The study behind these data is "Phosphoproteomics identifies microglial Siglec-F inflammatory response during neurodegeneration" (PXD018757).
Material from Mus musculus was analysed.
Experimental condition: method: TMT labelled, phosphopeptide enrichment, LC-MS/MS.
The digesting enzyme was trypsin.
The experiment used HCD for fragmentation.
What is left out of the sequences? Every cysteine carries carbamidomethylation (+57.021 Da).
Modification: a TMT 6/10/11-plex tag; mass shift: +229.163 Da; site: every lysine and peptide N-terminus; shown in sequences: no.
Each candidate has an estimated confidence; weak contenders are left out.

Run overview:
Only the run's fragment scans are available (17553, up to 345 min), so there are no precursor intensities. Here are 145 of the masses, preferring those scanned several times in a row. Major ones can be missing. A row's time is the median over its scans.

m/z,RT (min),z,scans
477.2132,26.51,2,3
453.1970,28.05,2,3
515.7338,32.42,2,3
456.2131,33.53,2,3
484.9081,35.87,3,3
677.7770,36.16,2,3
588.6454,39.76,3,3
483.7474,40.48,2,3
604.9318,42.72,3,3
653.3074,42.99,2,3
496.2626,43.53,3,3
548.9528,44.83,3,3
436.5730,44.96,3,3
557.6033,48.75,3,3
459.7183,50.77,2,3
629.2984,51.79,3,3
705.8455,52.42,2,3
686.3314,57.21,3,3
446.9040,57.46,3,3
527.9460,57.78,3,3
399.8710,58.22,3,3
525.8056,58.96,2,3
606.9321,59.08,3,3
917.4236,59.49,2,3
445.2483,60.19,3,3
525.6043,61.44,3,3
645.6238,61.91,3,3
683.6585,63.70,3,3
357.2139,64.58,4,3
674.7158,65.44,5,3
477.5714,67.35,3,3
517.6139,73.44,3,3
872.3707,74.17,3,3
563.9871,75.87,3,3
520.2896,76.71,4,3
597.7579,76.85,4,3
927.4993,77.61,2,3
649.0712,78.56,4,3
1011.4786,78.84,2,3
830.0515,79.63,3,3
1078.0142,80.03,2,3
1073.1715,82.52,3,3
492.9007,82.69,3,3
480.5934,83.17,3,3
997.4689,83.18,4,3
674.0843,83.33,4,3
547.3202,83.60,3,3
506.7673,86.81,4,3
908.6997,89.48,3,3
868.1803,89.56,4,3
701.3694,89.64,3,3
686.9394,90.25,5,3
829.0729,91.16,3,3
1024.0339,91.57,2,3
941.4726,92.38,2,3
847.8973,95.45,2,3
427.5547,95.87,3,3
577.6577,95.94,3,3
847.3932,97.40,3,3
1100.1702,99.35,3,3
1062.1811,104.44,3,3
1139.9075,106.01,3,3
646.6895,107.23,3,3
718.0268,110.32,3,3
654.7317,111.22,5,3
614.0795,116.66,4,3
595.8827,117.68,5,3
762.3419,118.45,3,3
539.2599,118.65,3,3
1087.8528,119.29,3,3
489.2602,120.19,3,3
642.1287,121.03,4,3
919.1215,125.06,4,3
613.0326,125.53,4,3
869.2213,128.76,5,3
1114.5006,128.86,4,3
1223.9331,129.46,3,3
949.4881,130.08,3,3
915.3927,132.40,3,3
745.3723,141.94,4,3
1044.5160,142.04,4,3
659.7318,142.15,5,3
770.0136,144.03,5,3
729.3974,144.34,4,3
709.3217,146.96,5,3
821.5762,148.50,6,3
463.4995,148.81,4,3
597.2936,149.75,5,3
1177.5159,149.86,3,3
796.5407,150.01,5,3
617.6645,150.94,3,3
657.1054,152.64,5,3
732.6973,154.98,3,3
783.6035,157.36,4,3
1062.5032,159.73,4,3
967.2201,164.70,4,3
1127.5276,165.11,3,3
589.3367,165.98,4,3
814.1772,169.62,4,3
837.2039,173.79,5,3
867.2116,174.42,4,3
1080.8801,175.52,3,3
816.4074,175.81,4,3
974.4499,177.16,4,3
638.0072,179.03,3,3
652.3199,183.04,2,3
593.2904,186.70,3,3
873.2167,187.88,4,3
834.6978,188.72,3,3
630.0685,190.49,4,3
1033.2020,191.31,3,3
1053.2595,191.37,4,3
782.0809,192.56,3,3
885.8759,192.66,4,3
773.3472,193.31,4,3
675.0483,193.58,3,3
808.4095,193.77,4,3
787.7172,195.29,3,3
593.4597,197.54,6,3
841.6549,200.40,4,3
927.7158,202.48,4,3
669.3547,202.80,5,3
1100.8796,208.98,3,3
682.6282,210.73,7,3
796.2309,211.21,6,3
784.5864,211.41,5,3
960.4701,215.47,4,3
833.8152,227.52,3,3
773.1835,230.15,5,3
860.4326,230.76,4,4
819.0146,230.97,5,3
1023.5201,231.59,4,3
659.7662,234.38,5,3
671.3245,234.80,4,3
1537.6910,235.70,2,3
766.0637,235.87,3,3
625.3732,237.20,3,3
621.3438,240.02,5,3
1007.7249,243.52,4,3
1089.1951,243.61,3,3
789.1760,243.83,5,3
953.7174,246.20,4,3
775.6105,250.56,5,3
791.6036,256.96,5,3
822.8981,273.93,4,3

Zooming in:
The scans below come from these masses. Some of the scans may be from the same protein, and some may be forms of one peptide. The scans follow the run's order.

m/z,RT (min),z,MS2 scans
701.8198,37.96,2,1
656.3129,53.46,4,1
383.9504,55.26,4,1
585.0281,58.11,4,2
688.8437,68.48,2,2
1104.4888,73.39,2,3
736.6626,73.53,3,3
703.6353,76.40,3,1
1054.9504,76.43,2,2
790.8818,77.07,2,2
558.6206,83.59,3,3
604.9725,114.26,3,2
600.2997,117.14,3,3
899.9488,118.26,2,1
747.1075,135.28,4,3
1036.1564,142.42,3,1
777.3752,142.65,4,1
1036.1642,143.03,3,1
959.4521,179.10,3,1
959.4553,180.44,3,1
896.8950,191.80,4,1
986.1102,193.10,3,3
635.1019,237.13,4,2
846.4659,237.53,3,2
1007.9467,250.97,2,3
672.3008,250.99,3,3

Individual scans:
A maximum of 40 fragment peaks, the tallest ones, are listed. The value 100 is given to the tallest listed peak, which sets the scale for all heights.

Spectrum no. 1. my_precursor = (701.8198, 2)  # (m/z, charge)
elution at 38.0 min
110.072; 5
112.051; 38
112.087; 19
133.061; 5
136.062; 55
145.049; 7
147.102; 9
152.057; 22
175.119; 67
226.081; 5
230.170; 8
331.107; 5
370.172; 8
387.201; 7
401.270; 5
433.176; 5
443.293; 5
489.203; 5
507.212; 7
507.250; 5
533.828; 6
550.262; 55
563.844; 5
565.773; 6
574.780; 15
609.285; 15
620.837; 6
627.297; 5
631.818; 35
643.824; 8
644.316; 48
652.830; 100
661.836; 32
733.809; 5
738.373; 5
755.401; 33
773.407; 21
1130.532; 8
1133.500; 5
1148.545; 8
Fragment matches: y1 +R at 175.119, y3 +PD at 387.201, y4 +Y at 550.262, b2 +GR at 443.293, y3-NH3 at 370.172, b5-H3PO4 at 755.401, b8-H3PO4 at 1130.532, b8-H3PO4^2 at 565.773, parent-H3PO4^2 at 652.830, immonium R-NH3 at 112.087, intact tag at 230.170
Potential peptides: {"GRS[Phospho]QDYPDR": "near certain"}
Protein: Regulating synaptic membrane exocytosis protein 1 (Rims1, Q99NE5)

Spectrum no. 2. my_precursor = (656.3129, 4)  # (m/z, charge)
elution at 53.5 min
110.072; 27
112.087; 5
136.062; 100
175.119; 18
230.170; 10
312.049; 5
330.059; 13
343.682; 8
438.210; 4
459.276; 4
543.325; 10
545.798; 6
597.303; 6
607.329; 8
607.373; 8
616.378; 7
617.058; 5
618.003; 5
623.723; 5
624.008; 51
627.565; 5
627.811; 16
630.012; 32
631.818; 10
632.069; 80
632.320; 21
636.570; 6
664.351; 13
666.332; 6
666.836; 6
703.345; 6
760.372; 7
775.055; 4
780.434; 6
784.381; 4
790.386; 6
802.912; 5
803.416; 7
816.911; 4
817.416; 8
Fragment matches: y1 +R at 175.119, y5^2 at 343.682, b10^2 at 666.332, b12^2 +TS at 760.372, b13^2 +L at 816.911, y10-H3PO4^2 at 597.303, y12-H3PO4^2 at 703.345, parent-H3PO4^4 at 631.818, immonium H at 110.072, immonium R-NH3 at 112.087, intact tag at 230.170, b10^2+i at 666.836, b13^2+i at 817.416
Potential peptides: {"SASTNCLRPDTSLHS[Phospho]PERER": "likely"}
Protein: Regulating synaptic membrane exocytosis protein 1 (Rims1, Q99NE5), if the peptide is right

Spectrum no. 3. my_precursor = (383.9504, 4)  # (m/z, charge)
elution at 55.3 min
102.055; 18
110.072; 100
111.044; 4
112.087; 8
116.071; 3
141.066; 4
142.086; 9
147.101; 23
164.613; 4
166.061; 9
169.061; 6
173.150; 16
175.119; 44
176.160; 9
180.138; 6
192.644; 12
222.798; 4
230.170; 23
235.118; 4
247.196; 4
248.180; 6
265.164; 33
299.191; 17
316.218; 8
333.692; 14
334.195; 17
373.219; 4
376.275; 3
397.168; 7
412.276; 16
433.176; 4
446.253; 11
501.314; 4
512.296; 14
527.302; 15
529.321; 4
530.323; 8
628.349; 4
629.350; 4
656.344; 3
Fragment matches: y1 +R at 175.119, y4 +PTR at 529.321, y4^2 at 265.164, y5^2 +H at 333.692, y5^3 at 222.798, b1 +S[Phospho] at 397.168, y4-NH3 at 512.296, b2-H3PO4 at 412.276, b3-H3PO4 at 527.302, b4-H3PO4 at 656.344, internal HP at 235.118, immonium E at 102.055, immonium H at 110.072, immonium R-NH3 at 112.087, intact tag at 230.170
Potential peptides: {"S[Phospho]LDEIHPTRR": "near certain"}
Protein: Regulating synaptic membrane exocytosis protein 1 (Rims1, Q99NE5)

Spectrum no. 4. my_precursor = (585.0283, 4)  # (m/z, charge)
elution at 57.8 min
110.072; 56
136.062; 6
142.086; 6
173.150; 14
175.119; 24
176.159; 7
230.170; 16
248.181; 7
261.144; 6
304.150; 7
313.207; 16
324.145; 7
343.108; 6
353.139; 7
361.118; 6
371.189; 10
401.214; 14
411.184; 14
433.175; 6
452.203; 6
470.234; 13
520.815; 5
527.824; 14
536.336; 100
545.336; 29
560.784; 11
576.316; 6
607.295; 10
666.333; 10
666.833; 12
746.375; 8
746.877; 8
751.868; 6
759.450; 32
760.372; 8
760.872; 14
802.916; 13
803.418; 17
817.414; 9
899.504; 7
Fragment matches: y1 +R at 175.119, y3 +PE at 401.214, y5^2 +HS[Phospho] at 353.139, b4 at 576.316, b10^2 at 666.333, b12^2 +TS at 760.372, y4-H3PO4 at 470.234, y5-H3PO4 at 607.295, y5-H3PO4^2 at 304.150, immonium H at 110.072, intact tag at 230.170, b10^2+i at 666.833, b12^2+i at 760.872
Potential peptides: {"SASTNCLRPDTSLHS[Phospho]PER": "very likely"}
Protein: Regulating synaptic membrane exocytosis protein 1 (Rims1, Q99NE5)

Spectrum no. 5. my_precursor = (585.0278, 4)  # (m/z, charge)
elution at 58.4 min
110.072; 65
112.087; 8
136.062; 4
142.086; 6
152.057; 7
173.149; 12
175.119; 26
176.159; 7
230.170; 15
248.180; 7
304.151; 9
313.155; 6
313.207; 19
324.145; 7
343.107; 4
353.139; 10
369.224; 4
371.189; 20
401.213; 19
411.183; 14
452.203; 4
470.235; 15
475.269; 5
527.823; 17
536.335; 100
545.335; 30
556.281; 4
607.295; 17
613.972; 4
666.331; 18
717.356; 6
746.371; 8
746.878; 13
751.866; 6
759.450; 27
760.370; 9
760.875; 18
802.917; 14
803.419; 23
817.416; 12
Same precursor as scan 4. Shared peaks include that scan's b10^2, b12^2, y1, y3 and y5^2.
Fragment matches: y1 +R at 175.119, y3 +PE at 401.213, y5^2 +HS[Phospho] at 353.139, b3 +SAS at 475.269, b10^2 at 666.331, b12^2 +TS at 760.370, y4-H3PO4 at 470.235, y5-H3PO4 at 607.295, y5-H3PO4^2 at 304.151, immonium H at 110.072, immonium R-NH3 at 112.087, intact tag at 230.170
Potential peptides: {"SASTNCLRPDTSLHS[Phospho]PER": "very likely"}
Protein: Regulating synaptic membrane exocytosis protein 1 (Rims1, Q99NE5)

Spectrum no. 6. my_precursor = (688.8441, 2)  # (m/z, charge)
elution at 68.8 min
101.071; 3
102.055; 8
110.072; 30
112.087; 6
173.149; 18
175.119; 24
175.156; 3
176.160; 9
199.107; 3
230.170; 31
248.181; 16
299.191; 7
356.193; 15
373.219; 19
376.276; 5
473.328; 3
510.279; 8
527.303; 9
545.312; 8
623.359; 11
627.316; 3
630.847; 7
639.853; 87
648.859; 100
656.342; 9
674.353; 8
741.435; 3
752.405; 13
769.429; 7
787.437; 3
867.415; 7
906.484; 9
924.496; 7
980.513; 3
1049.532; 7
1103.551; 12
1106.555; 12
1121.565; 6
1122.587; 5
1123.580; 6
Fragment matches: y1 +R at 175.119, y3 +PT at 373.219, y4 +H at 510.279, y5 +I at 623.359, y6 +E at 752.405, y8 +LD at 980.513, b5 at 867.415, y3-NH3 at 356.193, b3-H3PO4 at 527.303, b4-H3PO4 at 656.342, b5-H3PO4 at 769.429, b6-H3PO4 at 906.484, parent-H3PO4^2 at 639.853, internal PT at 199.107, immonium E at 102.055, immonium H at 110.072, immonium R-NH3 at 112.087, intact tag at 230.170
Potential peptides: {"S[Phospho]LDEIHPTR": "near certain"}
Protein: Regulating synaptic membrane exocytosis protein 1 (Rims1, Q99NE5)

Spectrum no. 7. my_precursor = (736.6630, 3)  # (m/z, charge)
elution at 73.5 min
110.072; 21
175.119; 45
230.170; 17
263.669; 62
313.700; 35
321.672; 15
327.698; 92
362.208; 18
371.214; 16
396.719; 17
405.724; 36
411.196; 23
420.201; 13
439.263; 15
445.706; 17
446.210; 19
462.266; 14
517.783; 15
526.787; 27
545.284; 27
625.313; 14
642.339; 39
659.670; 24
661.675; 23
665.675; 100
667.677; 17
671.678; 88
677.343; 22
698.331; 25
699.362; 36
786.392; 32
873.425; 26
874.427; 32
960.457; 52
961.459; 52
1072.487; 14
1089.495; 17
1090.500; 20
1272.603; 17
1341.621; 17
Fragment matches: y1 +R at 175.119, y4 +PCI at 545.284, y5 +P at 642.339, y5^2 at 321.672, y6 +G at 699.362, y7 +S at 786.392, y8 +S at 873.425, y9 +S at 960.457, y10 +E at 1089.495, b5^2 at 420.201, y5-NH3 at 625.313, b3-H3PO4^2 at 263.669, b4-H3PO4^2 at 327.698, b5-H3PO4^2 at 371.214, b5-H2O^2 at 411.196, intact tag at 230.170, y9+i at 961.459, y10+i at 1090.500
Potential peptides: {"RAS[Phospho]QSS[Phospho]LESSSGPPCIR": "likely", "RAS[Phospho]QS[Phospho]SLESSSGPPCIR": "long shot"}
Protein: Regulating synaptic membrane exocytosis protein 1 (Rims1, Q99NE5)

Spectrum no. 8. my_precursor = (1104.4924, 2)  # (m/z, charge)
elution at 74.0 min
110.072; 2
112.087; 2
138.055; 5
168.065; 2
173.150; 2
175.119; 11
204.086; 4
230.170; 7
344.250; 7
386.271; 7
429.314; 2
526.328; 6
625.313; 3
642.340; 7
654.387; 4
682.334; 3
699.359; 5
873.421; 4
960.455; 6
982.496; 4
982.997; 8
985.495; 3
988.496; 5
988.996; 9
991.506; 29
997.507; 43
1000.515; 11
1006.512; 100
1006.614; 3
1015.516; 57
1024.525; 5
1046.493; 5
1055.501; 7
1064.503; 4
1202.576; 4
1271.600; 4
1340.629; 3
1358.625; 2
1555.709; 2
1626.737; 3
Fragment matches: y1 +R at 175.119, y5 at 642.340, y6 +G at 699.359, y8 +SS at 873.421, y9 +S at 960.455, y11 +LE at 1202.576, b1 +R at 386.271, y5-NH3 at 625.313, y6-NH3 at 682.334, y12-H3PO4 at 1271.600, y13-H3PO4 at 1358.625, b3-H3PO4 at 526.328, b4-H3PO4 at 654.387, a2 at 429.314, parent-H3PO4^2 at 1055.501, immonium R-NH3 at 112.087, intact tag at 230.170
Potential peptides: {"RAS[Phospho]QSS[Phospho]LESSSGPPCIR": "very likely", "RAS[Phospho]QS[Phospho]SLESSSGPPCIR": "long shot"}
Protein: Regulating synaptic membrane exocytosis protein 1 (Rims1, Q99NE5)

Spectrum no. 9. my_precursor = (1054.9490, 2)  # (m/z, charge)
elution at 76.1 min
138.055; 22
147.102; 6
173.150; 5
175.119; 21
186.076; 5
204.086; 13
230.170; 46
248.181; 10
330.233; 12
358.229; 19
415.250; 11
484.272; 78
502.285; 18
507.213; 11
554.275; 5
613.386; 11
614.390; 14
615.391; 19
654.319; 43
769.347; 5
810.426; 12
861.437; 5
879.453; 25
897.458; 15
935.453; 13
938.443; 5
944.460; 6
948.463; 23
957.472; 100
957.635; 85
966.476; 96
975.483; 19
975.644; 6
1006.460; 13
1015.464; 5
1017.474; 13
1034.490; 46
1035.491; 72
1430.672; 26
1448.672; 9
Fragment matches: y1 +R at 175.119, y6 at 654.319, y7 +D at 769.347, y10 +PPA at 1034.490, b1 +Q at 358.229, b2 +G at 415.250, b3-H3PO4 at 484.272, b6-H3PO4 at 810.426, a1 at 330.233, intact tag at 230.170
Potential peptides: {"QGS[Phospho]PTQS[Phospho]PPADTSFGSR": "likely", "QGSPT[Phospho]QS[Phospho]PPADTSFGSR": "long shot"}
Protein: Regulating synaptic membrane exocytosis protein 1 (Rims1, Q99NE5)

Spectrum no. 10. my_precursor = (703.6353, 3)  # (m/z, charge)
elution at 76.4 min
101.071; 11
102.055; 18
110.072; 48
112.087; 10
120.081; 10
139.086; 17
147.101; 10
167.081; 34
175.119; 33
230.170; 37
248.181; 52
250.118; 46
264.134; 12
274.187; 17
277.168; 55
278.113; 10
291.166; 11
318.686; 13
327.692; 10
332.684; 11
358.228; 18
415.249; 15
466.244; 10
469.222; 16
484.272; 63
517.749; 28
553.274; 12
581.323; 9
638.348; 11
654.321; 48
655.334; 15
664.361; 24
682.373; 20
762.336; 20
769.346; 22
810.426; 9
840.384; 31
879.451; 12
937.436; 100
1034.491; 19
Fragment matches: y1 +R at 175.119, y4 +FGS at 466.244, y5 +S at 553.274, y6 +T at 654.321, y7 +D at 769.346, y8 +A at 840.384, y9 +P at 937.436, y9^2 at 469.222, y10 +P at 1034.491, y10^2 at 517.749, b1 +Q at 358.228, b2 +G at 415.249, b3-H3PO4 at 484.272, b4-H3PO4 at 581.323, b5-H3PO4 at 682.373, b5-H2O at 762.336, b6-H3PO4 at 810.426, immonium Q at 101.071, immonium R-NH3 at 112.087, immonium F at 120.081, intact tag at 230.170
Potential peptides: {"QGS[Phospho]PTQS[Phospho]PPADTSFGSR": "near certain"}
Protein: Regulating synaptic membrane exocytosis protein 1 (Rims1, Q99NE5)

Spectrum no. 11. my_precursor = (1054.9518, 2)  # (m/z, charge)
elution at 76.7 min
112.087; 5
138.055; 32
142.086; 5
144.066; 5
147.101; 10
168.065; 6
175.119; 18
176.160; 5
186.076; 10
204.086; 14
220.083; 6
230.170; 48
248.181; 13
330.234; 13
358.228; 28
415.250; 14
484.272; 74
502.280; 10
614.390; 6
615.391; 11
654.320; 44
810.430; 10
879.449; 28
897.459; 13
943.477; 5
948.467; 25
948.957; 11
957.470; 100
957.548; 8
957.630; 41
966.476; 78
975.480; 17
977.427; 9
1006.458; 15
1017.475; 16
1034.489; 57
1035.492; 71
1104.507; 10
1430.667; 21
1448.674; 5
The same neutral mass as scan 10, in a different charge state and at about the same time. The peaks in common include scan 10's b1, b2, y1, y6 and y10.
Fragment matches: y1 +R at 175.119, y6 at 654.320, y10 at 1034.489, b1 +Q at 358.228, b2 +G at 415.250, b3-H3PO4 at 484.272, b6-H3PO4 at 810.430, b7-H3PO4 at 977.427, a1 at 330.234, immonium R-NH3 at 112.087, intact tag at 230.170, y10+i at 1035.492
Potential peptides: {"QGS[Phospho]PTQS[Phospho]PPADTSFGSR": "likely", "QGSPT[Phospho]QS[Phospho]PPADTSFGSR": "long shot"}
Protein: Regulating synaptic membrane exocytosis protein 1 (Rims1, Q99NE5)

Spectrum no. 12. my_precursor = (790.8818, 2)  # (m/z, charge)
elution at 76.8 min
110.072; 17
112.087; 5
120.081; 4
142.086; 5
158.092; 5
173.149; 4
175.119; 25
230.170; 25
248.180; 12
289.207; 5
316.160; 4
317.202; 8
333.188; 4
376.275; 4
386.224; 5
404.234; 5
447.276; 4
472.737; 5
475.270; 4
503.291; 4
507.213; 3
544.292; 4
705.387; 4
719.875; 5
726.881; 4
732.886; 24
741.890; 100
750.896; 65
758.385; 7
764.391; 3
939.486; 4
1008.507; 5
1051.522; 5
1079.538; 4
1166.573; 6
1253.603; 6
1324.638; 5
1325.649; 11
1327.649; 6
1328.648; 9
Fragment matches: y1 +R at 175.119, y3 +SA at 333.188, y5 +AV at 503.291, y7 +TT at 705.387, y9 +FS at 939.486, b1 +S at 317.202, b2 +S at 404.234, b3 +A at 475.270, y1-NH3 at 158.092, y3-NH3 at 316.160, y10-H3PO4 at 1008.507, y11-H3PO4 at 1079.538, y12-H3PO4 at 1166.573, b2-H2O at 386.224, b4-H3PO4 at 544.292, b9-H3PO4 at 1051.522, a1 at 289.207, a3 at 447.276, parent-H3PO4^2 at 741.890, immonium R-NH3 at 112.087, immonium F at 120.081, intact tag at 230.170
Potential peptides: {"SSAS[Phospho]FSTTAVSAR": "near certain"}
Protein: Syntaxin-binding protein 1 (Stxbp1, O08599)

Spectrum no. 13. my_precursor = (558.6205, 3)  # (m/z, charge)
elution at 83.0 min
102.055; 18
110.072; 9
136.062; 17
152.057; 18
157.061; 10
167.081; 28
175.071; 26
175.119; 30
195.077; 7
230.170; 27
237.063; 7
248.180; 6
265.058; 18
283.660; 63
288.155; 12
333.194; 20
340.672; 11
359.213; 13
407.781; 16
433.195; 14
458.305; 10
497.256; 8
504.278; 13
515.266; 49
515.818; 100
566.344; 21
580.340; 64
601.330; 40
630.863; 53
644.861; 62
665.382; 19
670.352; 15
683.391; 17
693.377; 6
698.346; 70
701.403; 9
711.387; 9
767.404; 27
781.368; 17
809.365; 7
Fragment matches: b3^2 +LNK at 407.781, b4^2 +T at 458.305, b5^2 +D at 515.818, b6^2 +E at 580.340, b7^2 +E at 644.861, b8^2 +I at 701.403, y2-H3PO4 at 175.071, y3-H3PO4 at 288.155, immonium E at 102.055, intact tag at 230.170
Potential peptides: {"LNKTDEEIS[Phospho]S": "very likely", "LNKTDEEISS[Phospho]": "long shot"}
Protein: Syntaxin-binding protein 1 (Stxbp1, O08599)

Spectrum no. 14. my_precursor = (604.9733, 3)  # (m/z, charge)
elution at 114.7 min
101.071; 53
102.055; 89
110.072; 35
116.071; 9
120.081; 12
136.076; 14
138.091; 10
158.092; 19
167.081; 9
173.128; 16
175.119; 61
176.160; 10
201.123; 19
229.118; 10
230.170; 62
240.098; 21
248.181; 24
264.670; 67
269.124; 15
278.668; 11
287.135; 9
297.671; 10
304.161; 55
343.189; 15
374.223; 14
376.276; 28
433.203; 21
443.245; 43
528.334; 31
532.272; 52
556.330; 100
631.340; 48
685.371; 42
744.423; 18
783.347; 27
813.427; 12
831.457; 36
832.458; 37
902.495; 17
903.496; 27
Fragment matches: y1 +R at 175.119, y2 +E at 304.161, y3 +E at 433.203, y4 +V at 532.272, y5 +V at 631.340, y6 +L at 744.423, y7 +S at 831.457, y8 +A at 902.495, b2 +SG at 374.223, b5 +S[Phospho]IE at 783.347, y1-NH3 at 158.092, y2-NH3 at 287.135, b3-H3PO4 at 443.245, b4-H3PO4 at 556.330, b5-H3PO4 at 685.371, b6-H3PO4 at 813.427, internal SL-CO at 173.128, internal SL at 201.123, internal VE at 229.118, immonium Q at 101.071, immonium E at 102.055, intact tag at 230.170, y7+i at 832.458
Potential peptides: {"SGS[Phospho]IEQASLVVEER": "very likely"}
Protein: Regulating synaptic membrane exocytosis protein 1 (Rims1, Q99NE5)

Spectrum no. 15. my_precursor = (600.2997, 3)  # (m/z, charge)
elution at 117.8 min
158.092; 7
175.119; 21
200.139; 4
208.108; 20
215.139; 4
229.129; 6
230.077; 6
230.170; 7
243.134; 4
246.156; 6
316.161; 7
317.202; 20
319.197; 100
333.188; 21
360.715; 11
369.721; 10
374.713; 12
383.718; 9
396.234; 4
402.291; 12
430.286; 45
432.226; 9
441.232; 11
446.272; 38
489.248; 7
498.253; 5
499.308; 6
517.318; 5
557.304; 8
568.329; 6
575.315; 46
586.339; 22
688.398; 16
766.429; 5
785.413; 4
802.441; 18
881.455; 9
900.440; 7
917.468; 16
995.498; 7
Fragment matches: y1 +R at 175.119, y2 +A at 246.156, y3 +S at 333.188, y4 +L at 446.272, y5 +E at 575.315, y6 +L at 688.398, y7 +N at 802.441, y8 +D at 917.468, b1 +S at 317.202, b2 +L at 430.286, b3 +S at 517.318, y1-NH3 at 158.092, y2-NH3 at 229.129, y3-NH3 at 316.161, y5-H2O at 557.304, y7-NH3 at 785.413, y8-NH3 at 900.440, b3-H2O at 499.308, b4-H3PO4 at 586.339, a2 at 402.291, internal LE-CO at 215.139, internal DN at 230.077, internal LE at 243.134, intact tag at 230.170
Potential peptides: {"SLSS[Phospho]PTDNLELSAR": "very likely"}
Protein: ARF GTPase-activating protein GIT1 (Git1, Q68FF6)

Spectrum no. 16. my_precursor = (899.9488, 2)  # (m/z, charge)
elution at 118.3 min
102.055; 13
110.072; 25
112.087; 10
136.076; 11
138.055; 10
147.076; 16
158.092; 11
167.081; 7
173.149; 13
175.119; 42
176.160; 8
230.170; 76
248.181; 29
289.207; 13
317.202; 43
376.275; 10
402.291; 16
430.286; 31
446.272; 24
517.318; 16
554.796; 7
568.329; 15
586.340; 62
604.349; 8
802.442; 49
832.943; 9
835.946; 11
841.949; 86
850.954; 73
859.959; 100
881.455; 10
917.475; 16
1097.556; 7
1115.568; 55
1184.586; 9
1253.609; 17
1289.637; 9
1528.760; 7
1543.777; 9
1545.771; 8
Same neutral mass as scan 15, in a different charge state and at about the same time. Recurring here: that scan's b1, b2, b3, y1, y4, y7 and y8.
Fragment matches: y1 +R at 175.119, y4 +LSA at 446.272, y7 +NLE at 802.442, y8 +D at 917.475, y10 +PT at 1115.568, b1 +S at 317.202, b2 +L at 430.286, b3 +S at 517.318, y1-NH3 at 158.092, y10-H2O at 1097.556, y11-H3PO4 at 1184.586, b4-H3PO4 at 586.340, a1 at 289.207, a2 at 402.291, parent-H3PO4^2 at 850.954, immonium E at 102.055, immonium R-NH3 at 112.087, intact tag at 230.170
Potential peptides: {"SLSS[Phospho]PTDNLELSAR": "very likely"}
Protein: ARF GTPase-activating protein GIT1 (Git1, Q68FF6)

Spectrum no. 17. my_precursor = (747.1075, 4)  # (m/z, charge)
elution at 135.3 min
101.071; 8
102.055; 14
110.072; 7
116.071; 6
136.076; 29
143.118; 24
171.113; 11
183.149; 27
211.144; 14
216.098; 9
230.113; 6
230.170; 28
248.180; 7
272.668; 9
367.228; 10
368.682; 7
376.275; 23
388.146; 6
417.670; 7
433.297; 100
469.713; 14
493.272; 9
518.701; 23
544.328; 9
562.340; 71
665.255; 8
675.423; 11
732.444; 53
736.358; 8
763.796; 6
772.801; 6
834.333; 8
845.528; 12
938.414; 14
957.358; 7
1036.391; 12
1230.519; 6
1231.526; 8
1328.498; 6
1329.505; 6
Fragment matches: y1 +K at 376.275, y2 +G at 433.297, y3 +E at 562.340, y4 +L at 675.423, y5 +G at 732.444, y6 +L at 845.528, b1 +H at 367.228, b6 at 834.333, b6^2 at 417.670, b8 +SD at 1036.391, b8^2 at 518.701, b10 +YE at 1328.498, y3-H2O at 544.328, y3-H2O^2 at 272.668, b3-H3PO4 at 493.272, b6-H3PO4 at 736.358, b6-H3PO4^2 at 368.682, b8-H3PO4 at 938.414, b8-H3PO4^2 at 469.713, b10-H3PO4 at 1230.519, b16-NH3^2 at 957.358, internal LG-CO at 143.118, internal LG at 171.113, internal PL-CO at 183.149, internal PL at 211.144, internal NT at 216.098, internal TQ at 230.113, internal QSGD at 388.146, immonium Q at 101.071, immonium E at 102.055, immonium H at 110.072, immonium Y at 136.076, intact tag at 230.170, b10-H3PO4+i at 1231.526, b10+i at 1329.505
Potential peptides: {"HGS[Phospho]GADSDYENTQSGDPLLGLEGK": "very likely"}
Protein: ARF GTPase-activating protein GIT1 (Git1, Q68FF6)

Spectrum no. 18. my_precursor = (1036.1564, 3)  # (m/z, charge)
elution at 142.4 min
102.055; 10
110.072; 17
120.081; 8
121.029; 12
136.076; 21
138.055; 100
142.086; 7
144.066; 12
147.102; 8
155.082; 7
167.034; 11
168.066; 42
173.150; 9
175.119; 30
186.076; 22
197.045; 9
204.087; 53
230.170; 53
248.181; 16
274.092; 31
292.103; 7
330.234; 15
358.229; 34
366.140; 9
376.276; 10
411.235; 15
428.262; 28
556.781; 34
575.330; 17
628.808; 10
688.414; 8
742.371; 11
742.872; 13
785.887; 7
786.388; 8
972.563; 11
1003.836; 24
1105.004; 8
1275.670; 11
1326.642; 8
Fragment matches: y1 +R at 175.119, y4 +PGV at 428.262, y5 +F at 575.330, y6 +I at 688.414, y9 +GNL at 972.563, y12 +SSE at 1275.670, b1 +Q at 358.229, y4-NH3 at 411.235, b8-H3PO4^2 at 556.781, b10-H3PO4^2 at 628.808, b12-H3PO4^2 at 742.371, b13-H3PO4^2 at 785.887, a1 at 330.234, immonium E at 102.055, immonium F at 120.081, immonium Y at 136.076, intact tag at 230.170, b12-H3PO4^2+i at 742.872, b13-H3PO4^2+i at 786.388
Potential peptides: {"QPS[Phospho]RESTDGSINSYSSEGNLIFPGVR": "long shot", "QPSRES[Phospho]TDGSINSYSSEGNLIFPGVR": "long shot", "QPSREST[Phospho]DGSINSYSSEGNLIFPGVR": "long shot"}
Protein: Regulating synaptic membrane exocytosis protein 1 (Rims1, Q99NE5)

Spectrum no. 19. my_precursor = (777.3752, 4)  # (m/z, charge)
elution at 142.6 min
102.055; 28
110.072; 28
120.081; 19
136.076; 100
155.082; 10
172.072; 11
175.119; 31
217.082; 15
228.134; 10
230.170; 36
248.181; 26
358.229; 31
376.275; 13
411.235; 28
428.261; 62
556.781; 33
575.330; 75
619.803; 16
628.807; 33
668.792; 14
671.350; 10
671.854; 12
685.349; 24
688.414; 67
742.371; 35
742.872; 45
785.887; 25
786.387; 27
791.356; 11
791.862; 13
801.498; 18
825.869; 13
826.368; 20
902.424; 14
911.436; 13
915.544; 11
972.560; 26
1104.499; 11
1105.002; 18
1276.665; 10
Fragment matches: y1 +R at 175.119, y4 +PGV at 428.261, y5 +F at 575.330, y6 +I at 688.414, y7 +L at 801.498, y8 +N at 915.544, y9 +G at 972.560, b1 +Q at 358.229, b12^2 at 791.356, y4-NH3 at 411.235, b8-H3PO4^2 at 556.781, b10-H3PO4^2 at 628.807, b10-H2O^2 at 668.792, b11-H3PO4^2 at 685.349, b12-H3PO4^2 at 742.371, b13-H3PO4^2 at 785.887, b13-H2O^2 at 825.869, b13-NH3^2 at 826.368, b19-H3PO4^2 at 1104.499, internal PG at 155.082, internal GN at 172.072, internal TD at 217.082, internal IN at 228.134, immonium E at 102.055, immonium F at 120.081, immonium Y at 136.076, intact tag at 230.170, b12-H3PO4^2+i at 742.872, b13-H3PO4^2+i at 786.387, b12^2+i at 791.862, b19-H3PO4^2+i at 1105.002
Potential peptides: {"QPSRES[Phospho]TDGSINSYSSEGNLIFPGVR": "toss-up", "QPS[Phospho]RESTDGSINSYSSEGNLIFPGVR": "long shot", "QPSREST[Phospho]DGSINSYSSEGNLIFPGVR": "long shot", "QPSRESTDGS[Phospho]INSYSSEGNLIFPGVR": "long shot"}
Protein: Regulating synaptic membrane exocytosis protein 1 (Rims1, Q99NE5)

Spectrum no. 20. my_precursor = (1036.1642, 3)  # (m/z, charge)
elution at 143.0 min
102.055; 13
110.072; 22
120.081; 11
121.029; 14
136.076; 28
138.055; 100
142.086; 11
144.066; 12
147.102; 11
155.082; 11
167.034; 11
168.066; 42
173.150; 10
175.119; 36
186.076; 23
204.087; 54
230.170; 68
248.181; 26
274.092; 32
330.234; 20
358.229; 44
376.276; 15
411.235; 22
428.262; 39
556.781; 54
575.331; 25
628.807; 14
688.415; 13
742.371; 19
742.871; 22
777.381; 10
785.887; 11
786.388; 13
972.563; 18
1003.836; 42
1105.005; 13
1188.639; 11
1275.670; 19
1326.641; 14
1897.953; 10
Fragment matches: y1 +R at 175.119, y4 +PGV at 428.262, y5 +F at 575.331, y6 +I at 688.415, y9 +GNL at 972.563, y11 +SE at 1188.639, y12 +S at 1275.670, b1 +Q at 358.229, y4-NH3 at 411.235, b8-H3PO4^2 at 556.781, b10-H3PO4^2 at 628.807, b12-H3PO4^2 at 742.371, b13-H3PO4^2 at 785.887, a1 at 330.234, immonium E at 102.055, immonium F at 120.081, immonium Y at 136.076, intact tag at 230.170, b12-H3PO4^2+i at 742.871, b13-H3PO4^2+i at 786.388
Potential peptides: {"QPS[Phospho]RESTDGSINSYSSEGNLIFPGVR": "long shot", "QPSRES[Phospho]TDGSINSYSSEGNLIFPGVR": "long shot", "QPSREST[Phospho]DGSINSYSSEGNLIFPGVR": "long shot"}
Protein: Regulating synaptic membrane exocytosis protein 1 (Rims1, Q99NE5)

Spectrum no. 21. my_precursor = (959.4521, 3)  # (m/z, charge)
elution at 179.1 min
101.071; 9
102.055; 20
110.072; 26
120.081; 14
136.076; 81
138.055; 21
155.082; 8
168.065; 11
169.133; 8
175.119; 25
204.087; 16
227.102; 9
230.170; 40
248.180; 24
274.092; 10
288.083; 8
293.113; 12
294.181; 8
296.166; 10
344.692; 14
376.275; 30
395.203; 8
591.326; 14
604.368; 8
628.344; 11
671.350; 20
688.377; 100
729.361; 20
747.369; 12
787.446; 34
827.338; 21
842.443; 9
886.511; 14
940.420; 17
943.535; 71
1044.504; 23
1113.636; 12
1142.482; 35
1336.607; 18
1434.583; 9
Fragment matches: y1 +R at 175.119, y3 +GY at 395.203, y5 +PV at 591.326, y5^2 at 296.166, y6 +P at 688.377, y6^2 at 344.692, y7 +V at 787.446, y8 +V at 886.511, y9 +G at 943.535, y11 +GI at 1113.636, b5 at 827.338, b6 +I at 940.420, b8 +SD at 1142.482, b10 +YE at 1434.583, y6-NH3 at 671.350, b5-H3PO4 at 729.361, b6-H3PO4 at 842.443, b8-H3PO4 at 1044.504, b10-H3PO4 at 1336.607, internal DDG at 288.083, internal YE at 293.113, internal VPP at 294.181, immonium E at 102.055, immonium Y at 136.076, intact tag at 230.170
Potential peptides: {"IS[Phospho]DSDISDYEVDDGIGVVPPVGYR": "toss-up", "ISDS[Phospho]DISDYEVDDGIGVVPPVGYR": "toss-up"}
Protein: Regulating synaptic membrane exocytosis protein 1 (Rims1, Q99NE5)

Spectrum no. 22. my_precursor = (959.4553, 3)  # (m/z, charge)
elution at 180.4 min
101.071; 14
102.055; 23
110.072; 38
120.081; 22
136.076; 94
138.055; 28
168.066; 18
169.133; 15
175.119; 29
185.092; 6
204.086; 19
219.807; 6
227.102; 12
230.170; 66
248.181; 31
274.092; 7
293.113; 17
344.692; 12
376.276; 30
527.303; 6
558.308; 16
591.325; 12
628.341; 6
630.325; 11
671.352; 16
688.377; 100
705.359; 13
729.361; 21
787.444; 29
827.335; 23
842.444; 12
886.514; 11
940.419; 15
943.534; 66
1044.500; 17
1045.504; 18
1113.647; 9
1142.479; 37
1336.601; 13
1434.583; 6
Fragment matches: y1 +R at 175.119, y5 at 591.325, y6 +P at 688.377, y6^2 at 344.692, y7 +V at 787.444, y8 +V at 886.514, y9 +G at 943.534, y11 +GI at 1113.647, b5 at 827.335, b6 +I at 940.419, b8 +SD at 1142.479, b10 +YE at 1434.583, y6-NH3 at 671.352, b3-H3PO4 at 527.303, b5-H3PO4 at 729.361, b6-H3PO4 at 842.444, b8-H3PO4 at 1044.500, b10-H3PO4 at 1336.601, internal YE at 293.113, immonium E at 102.055, immonium Y at 136.076, intact tag at 230.170, b8-H3PO4+i at 1045.504
Potential peptides: {"IS[Phospho]DSDISDYEVDDGIGVVPPVGYR": "likely", "ISDS[Phospho]DISDYEVDDGIGVVPPVGYR": "long shot"}
Protein: Regulating synaptic membrane exocytosis protein 1 (Rims1, Q99NE5)

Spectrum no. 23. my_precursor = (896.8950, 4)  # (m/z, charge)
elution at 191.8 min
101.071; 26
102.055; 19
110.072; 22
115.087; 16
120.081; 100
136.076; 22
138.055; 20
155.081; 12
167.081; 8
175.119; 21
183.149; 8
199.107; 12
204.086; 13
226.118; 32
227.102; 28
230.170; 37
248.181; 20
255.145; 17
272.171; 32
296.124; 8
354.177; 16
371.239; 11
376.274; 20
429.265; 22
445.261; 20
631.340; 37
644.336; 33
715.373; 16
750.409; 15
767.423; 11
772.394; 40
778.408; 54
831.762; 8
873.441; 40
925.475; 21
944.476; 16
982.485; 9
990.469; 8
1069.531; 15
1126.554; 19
Fragment matches: y1 +R at 175.119, y2 +P at 272.171, y3 +V at 371.239, y6 +GSE at 644.336, y7 +A at 715.373, y8 +G at 772.394, y9 +T at 873.441, y10 +A at 944.476, b3 +SGA at 445.261, b4 +W at 631.340, b5 +F at 778.408, b6 +F at 925.475, b8 +GS at 1069.531, b9 +G at 1126.554, y2-NH3 at 255.145, a5 at 750.409, internal GP at 155.081, internal PQ at 226.118, internal PQQ at 354.177, immonium Q at 101.071, immonium E at 102.055, immonium F at 120.081, intact tag at 230.170
Potential peptides: {"SGAWFFGSGPQQPS[Phospho]QDGTLS[Phospho]DTATGAGSEVPR": "long shot", "SGAWFFGSGPQQPSQDGTLS[Phospho]DT[Phospho]ATGAGSEVPR": "long shot", "SGAWFFGSGPQQPSQDGT[Phospho]LS[Phospho]DTATGAGSEVPR": "long shot", "SGAWFFGSGPQQPS[Phospho]QDGT[Phospho]LSDTATGAGSEVPR": "long shot"}
Protein: Regulating synaptic membrane exocytosis protein 1 (Rims1, Q99NE5), if the peptide is right

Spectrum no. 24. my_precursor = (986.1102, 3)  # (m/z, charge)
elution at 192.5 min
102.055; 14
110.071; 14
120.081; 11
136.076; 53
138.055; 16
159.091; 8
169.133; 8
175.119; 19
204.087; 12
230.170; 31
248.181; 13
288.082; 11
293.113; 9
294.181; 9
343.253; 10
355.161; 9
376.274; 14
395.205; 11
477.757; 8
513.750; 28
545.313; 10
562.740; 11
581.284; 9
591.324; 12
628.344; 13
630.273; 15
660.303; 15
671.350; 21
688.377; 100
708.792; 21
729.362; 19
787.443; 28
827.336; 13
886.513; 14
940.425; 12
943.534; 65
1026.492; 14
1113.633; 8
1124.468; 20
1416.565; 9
Fragment matches: y1 +R at 175.119, y3 +GY at 395.205, y5 +PV at 591.324, y6 +P at 688.377, y7 +V at 787.443, y8 +V at 886.513, y9 +G at 943.534, y11 +GI at 1113.633, b1 +I at 343.253, b3 +SD at 545.313, b5 +S[Phospho]D at 827.336, b6 +I at 940.425, y6-NH3 at 671.350, b5-H3PO4 at 729.362, b8-H3PO4 at 1124.468, b10-H3PO4 at 1416.565, internal DDG at 288.082, internal YE at 293.113, internal VPP at 294.181, immonium E at 102.055, immonium Y at 136.076, intact tag at 230.170
Potential peptides: {"ISDS[Phospho]DIS[Phospho]DYEVDDGIGVVPPVGYR": "very likely"}
Protein: Regulating synaptic membrane exocytosis protein 1 (Rims1, Q99NE5)

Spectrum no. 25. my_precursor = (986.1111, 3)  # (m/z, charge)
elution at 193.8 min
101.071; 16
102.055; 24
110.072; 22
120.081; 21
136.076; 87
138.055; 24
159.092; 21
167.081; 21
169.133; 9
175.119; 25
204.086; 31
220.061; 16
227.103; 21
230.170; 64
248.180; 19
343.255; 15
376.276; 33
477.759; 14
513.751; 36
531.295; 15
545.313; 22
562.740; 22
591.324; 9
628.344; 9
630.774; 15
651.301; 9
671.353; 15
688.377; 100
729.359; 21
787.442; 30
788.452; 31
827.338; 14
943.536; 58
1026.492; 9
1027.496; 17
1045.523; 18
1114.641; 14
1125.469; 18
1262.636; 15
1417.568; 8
Same precursor as scan 24. The peaks in common include scan 24's b1, b3, b5, y1, y5, y6, y7 and y9.
Fragment matches: y1 +R at 175.119, y5 at 591.324, y6 +P at 688.377, y7 +V at 787.442, y9 +GV at 943.536, b1 +I at 343.255, b3 +SD at 545.313, b5 +S[Phospho]D at 827.338, y6-NH3 at 671.353, b5-H3PO4 at 729.359, immonium E at 102.055, immonium Y at 136.076, intact tag at 230.170
Potential peptides: {"ISDS[Phospho]DIS[Phospho]DYEVDDGIGVVPPVGYR": "very likely"}
Protein: Regulating synaptic membrane exocytosis protein 1 (Rims1, Q99NE5)

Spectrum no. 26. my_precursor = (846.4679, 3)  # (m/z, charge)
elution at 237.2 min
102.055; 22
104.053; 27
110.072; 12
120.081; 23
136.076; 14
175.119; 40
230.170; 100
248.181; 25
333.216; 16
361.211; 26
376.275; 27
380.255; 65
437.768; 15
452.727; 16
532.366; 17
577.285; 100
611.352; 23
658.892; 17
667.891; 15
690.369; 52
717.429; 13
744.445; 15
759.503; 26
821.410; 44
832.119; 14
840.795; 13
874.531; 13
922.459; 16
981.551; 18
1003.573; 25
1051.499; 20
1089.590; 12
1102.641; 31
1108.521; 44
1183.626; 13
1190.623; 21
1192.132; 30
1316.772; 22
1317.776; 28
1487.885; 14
Fragment matches: y1 +R at 175.119, y4 +INK at 759.503, y4^2 at 380.255, y5 +D at 874.531, y5^2 at 437.768, y6 +E at 1003.573, y7 +V at 1102.641, y9 +TI at 1316.772, y9^2 at 658.892, b1 +M at 361.211, b3 +TD at 577.285, b4 +I at 690.369, b5 +M at 821.410, b6 +T at 922.459, b7 +E at 1051.499, b8 +G at 1108.521, a1 at 333.216, immonium E at 102.055, immonium M at 104.053, intact tag at 230.170, y9+i at 1317.776
Potential peptides: {"MTDIMTEGITIVEDINKR": "near certain"}
Protein: Syntaxin-binding protein 1 (Stxbp1, O08599)

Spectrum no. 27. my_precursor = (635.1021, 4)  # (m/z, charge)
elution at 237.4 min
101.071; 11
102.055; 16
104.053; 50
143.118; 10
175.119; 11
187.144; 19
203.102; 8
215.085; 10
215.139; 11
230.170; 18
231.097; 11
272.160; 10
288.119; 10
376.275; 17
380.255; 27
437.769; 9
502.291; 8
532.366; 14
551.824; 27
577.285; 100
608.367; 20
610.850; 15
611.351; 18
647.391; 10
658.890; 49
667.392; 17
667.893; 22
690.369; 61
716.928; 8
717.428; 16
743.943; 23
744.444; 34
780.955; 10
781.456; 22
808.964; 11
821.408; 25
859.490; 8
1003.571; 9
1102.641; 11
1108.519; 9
Same neutral mass as scan 26, at another charge and at about the same time. Shared peaks include scan 26's b5, b8, y1, y4^2, y5^2, y6, y7 and y9^2.
Fragment matches: y1 +R at 175.119, y4^2 +INK at 380.255, y5^2 +D at 437.769, y6 +E at 1003.571, y6^2 at 502.291, y7 +V at 1102.641, y7^2 at 551.824, y8^2 +I at 608.367, y9^2 +T at 658.890, y11^2 +GI at 743.943, b3 +MTD at 577.285, b4 +I at 690.369, b5 +M at 821.408, b8 +TEG at 1108.519, internal IT-CO at 187.144, internal TE-CO at 203.102, internal IT at 215.139, internal TE at 231.097, internal GIT at 272.160, internal TEG at 288.119, immonium E at 102.055, immonium M at 104.053, intact tag at 230.170, y11^2+i at 744.444
Potential peptides: {"MTDIMTEGITIVEDINKR": "near certain"}
Protein: Syntaxin-binding protein 1 (Stxbp1, O08599)

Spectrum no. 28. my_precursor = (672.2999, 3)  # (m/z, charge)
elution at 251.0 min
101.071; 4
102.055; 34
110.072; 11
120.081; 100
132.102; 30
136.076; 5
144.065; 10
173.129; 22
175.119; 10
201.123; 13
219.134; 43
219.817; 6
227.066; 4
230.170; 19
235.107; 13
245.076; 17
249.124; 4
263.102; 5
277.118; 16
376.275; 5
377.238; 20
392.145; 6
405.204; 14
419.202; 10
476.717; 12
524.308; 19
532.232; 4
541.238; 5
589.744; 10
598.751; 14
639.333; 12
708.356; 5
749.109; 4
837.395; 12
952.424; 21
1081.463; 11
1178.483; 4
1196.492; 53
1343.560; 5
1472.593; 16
Fragment matches: y1 +L at 132.102, y2 +S at 219.134, b1 +F at 377.238, b2 +F at 524.308, b3 +D at 639.333, y2-H2O at 201.123, b4-H3PO4 at 708.356, b5-H3PO4 at 837.395, b6-H3PO4 at 952.424, b7-H3PO4 at 1081.463, b8-H3PO4 at 1196.492, b9-H3PO4 at 1343.560, b10-H3PO4 at 1472.593, internal ED-H2O at 227.066, internal FD-CO at 235.107, internal ED at 245.076, internal FE-CO at 249.124, internal FD at 263.102, internal FE at 277.118, internal EDF at 392.145, immonium E at 102.055, immonium F at 120.081, intact tag at 230.170
Potential peptides: {"FFDS[Phospho]EDEDFEILSL": "near certain"}
Protein: Cysteine protease ATG4B (Atg4b, Q8BGE6)

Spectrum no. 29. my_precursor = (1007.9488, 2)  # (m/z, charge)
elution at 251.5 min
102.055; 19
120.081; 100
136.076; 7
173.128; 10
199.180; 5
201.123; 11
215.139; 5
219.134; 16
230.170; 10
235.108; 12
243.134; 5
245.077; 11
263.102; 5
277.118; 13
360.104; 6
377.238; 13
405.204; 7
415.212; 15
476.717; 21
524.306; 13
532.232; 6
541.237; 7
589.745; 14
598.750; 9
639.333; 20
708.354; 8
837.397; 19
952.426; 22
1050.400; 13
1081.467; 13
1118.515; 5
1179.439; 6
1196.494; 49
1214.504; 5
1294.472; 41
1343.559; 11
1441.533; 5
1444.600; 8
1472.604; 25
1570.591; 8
Same neutral mass as scan 28, in a different charge state and at about the same time. Recurring here: scan 28's b1, b2, b3 and y2.
Fragment matches: y2 +SL at 219.134, b1 +F at 377.238, b2 +F at 524.306, b3 +D at 639.333, b6 +S[Phospho]ED at 1050.400, b7 +E at 1179.439, b8 +D at 1294.472, b9 +F at 1441.533, b10 +E at 1570.591, y2-H2O at 201.123, b4-H3PO4 at 708.354, b5-H3PO4 at 837.397, b6-H3PO4 at 952.426, b7-H3PO4 at 1081.467, b8-H3PO4 at 1196.494, b9-H3PO4 at 1343.559, b10-H3PO4 at 1472.604, internal EI-CO at 215.139, internal FD-CO at 235.108, internal EI at 243.134, internal ED at 245.077, internal FD at 263.102, internal FE at 277.118, internal DED at 360.104, immonium E at 102.055, immonium F at 120.081, intact tag at 230.170
Potential peptides: {"FFDS[Phospho]EDEDFEILSL": "near certain"}
Protein: Cysteine protease ATG4B (Atg4b, Q8BGE6)

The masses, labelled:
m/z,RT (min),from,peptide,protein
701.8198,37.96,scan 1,GRS[Phospho]QDYPDR,Rims1
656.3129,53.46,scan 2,SASTNCLRPDTSLHS[Phospho]PERER (uncertain),"Rims1, if the peptide is right"
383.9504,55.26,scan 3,S[Phospho]LDEIHPTRR,Rims1
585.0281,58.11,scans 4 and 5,SASTNCLRPDTSLHS[Phospho]PER,Rims1
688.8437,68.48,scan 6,S[Phospho]LDEIHPTR,Rims1
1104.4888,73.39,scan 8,RAS[Phospho]QSS[Phospho]LESSSGPPCIR (site uncertain),Rims1
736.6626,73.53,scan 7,RAS[Phospho]QSS[Phospho]LESSSGPPCIR (site uncertain),Rims1
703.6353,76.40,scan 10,QGS[Phospho]PTQS[Phospho]PPADTSFGSR,Rims1
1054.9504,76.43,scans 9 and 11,QGS[Phospho]PTQS[Phospho]PPADTSFGSR (site uncertain),Rims1
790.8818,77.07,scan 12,SSAS[Phospho]FSTTAVSAR,Stxbp1
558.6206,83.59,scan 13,LNKTDEEIS[Phospho]S (site uncertain),Stxbp1
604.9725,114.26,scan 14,SGS[Phospho]IEQASLVVEER,Rims1
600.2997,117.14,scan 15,SLSS[Phospho]PTDNLELSAR,Git1
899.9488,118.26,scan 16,SLSS[Phospho]PTDNLELSAR,Git1
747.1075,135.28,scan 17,HGS[Phospho]GADSDYENTQSGDPLLGLEGK,Git1
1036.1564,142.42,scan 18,QPS[Phospho]RESTDGSINSYSSEGNLIFPGVR (site uncertain),Rims1
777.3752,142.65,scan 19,QPSRES[Phospho]TDGSINSYSSEGNLIFPGVR (site uncertain),Rims1
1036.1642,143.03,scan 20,QPS[Phospho]RESTDGSINSYSSEGNLIFPGVR (site uncertain),Rims1
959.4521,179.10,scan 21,IS[Phospho]DSDISDYEVDDGIGVVPPVGYR (site uncertain),Rims1
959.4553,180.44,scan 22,IS[Phospho]DSDISDYEVDDGIGVVPPVGYR (site uncertain),Rims1
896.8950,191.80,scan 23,SGAWFFGSGPQQPS[Phospho]QDGTLS[Phospho]DTATGAGSEVPR (only a guess),"Rims1, if the peptide is right"
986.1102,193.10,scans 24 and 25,ISDS[Phospho]DIS[Phospho]DYEVDDGIGVVPPVGYR,Rims1
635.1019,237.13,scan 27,MTDIMTEGITIVEDINKR,Stxbp1
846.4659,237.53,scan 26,MTDIMTEGITIVEDINKR,Stxbp1
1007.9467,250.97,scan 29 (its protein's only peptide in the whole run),FFDS[Phospho]EDEDFEILSL,Atg4b (rests on one peptide)
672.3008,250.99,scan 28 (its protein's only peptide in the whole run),FFDS[Phospho]EDEDFEILSL,Atg4b (rests on one peptide)

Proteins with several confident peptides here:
- Scans 1, 3, 4, 5, 6, 7, 8, 9, 10, 11, 14, 18, 19, 20, 21, 22, 24 and 25: 9 peptides of Regulating synaptic membrane exocytosis protein 1 (Rims1, Q99NE5). These scans cover residues 344-352, 739-762, 812-821, 885-902, 1021-1037, 1049-1062, 1255-1280 and 1446-1462 of its 1463 residues. Scans 2 and 23 may belong here too.
- Scans 12, 13, 26 and 27: 3 peptides of Syntaxin-binding protein 1 (Stxbp1, O08599). These scans cover residues 47-64, 506-518 and 585-594 of its 594 residues.
- Scans 15, 16 and 17: 2 peptides of ARF GTPase-activating protein GIT1 (Git1, Q68FF6). These scans cover residues 368-381 and 599-622 of its 770 residues.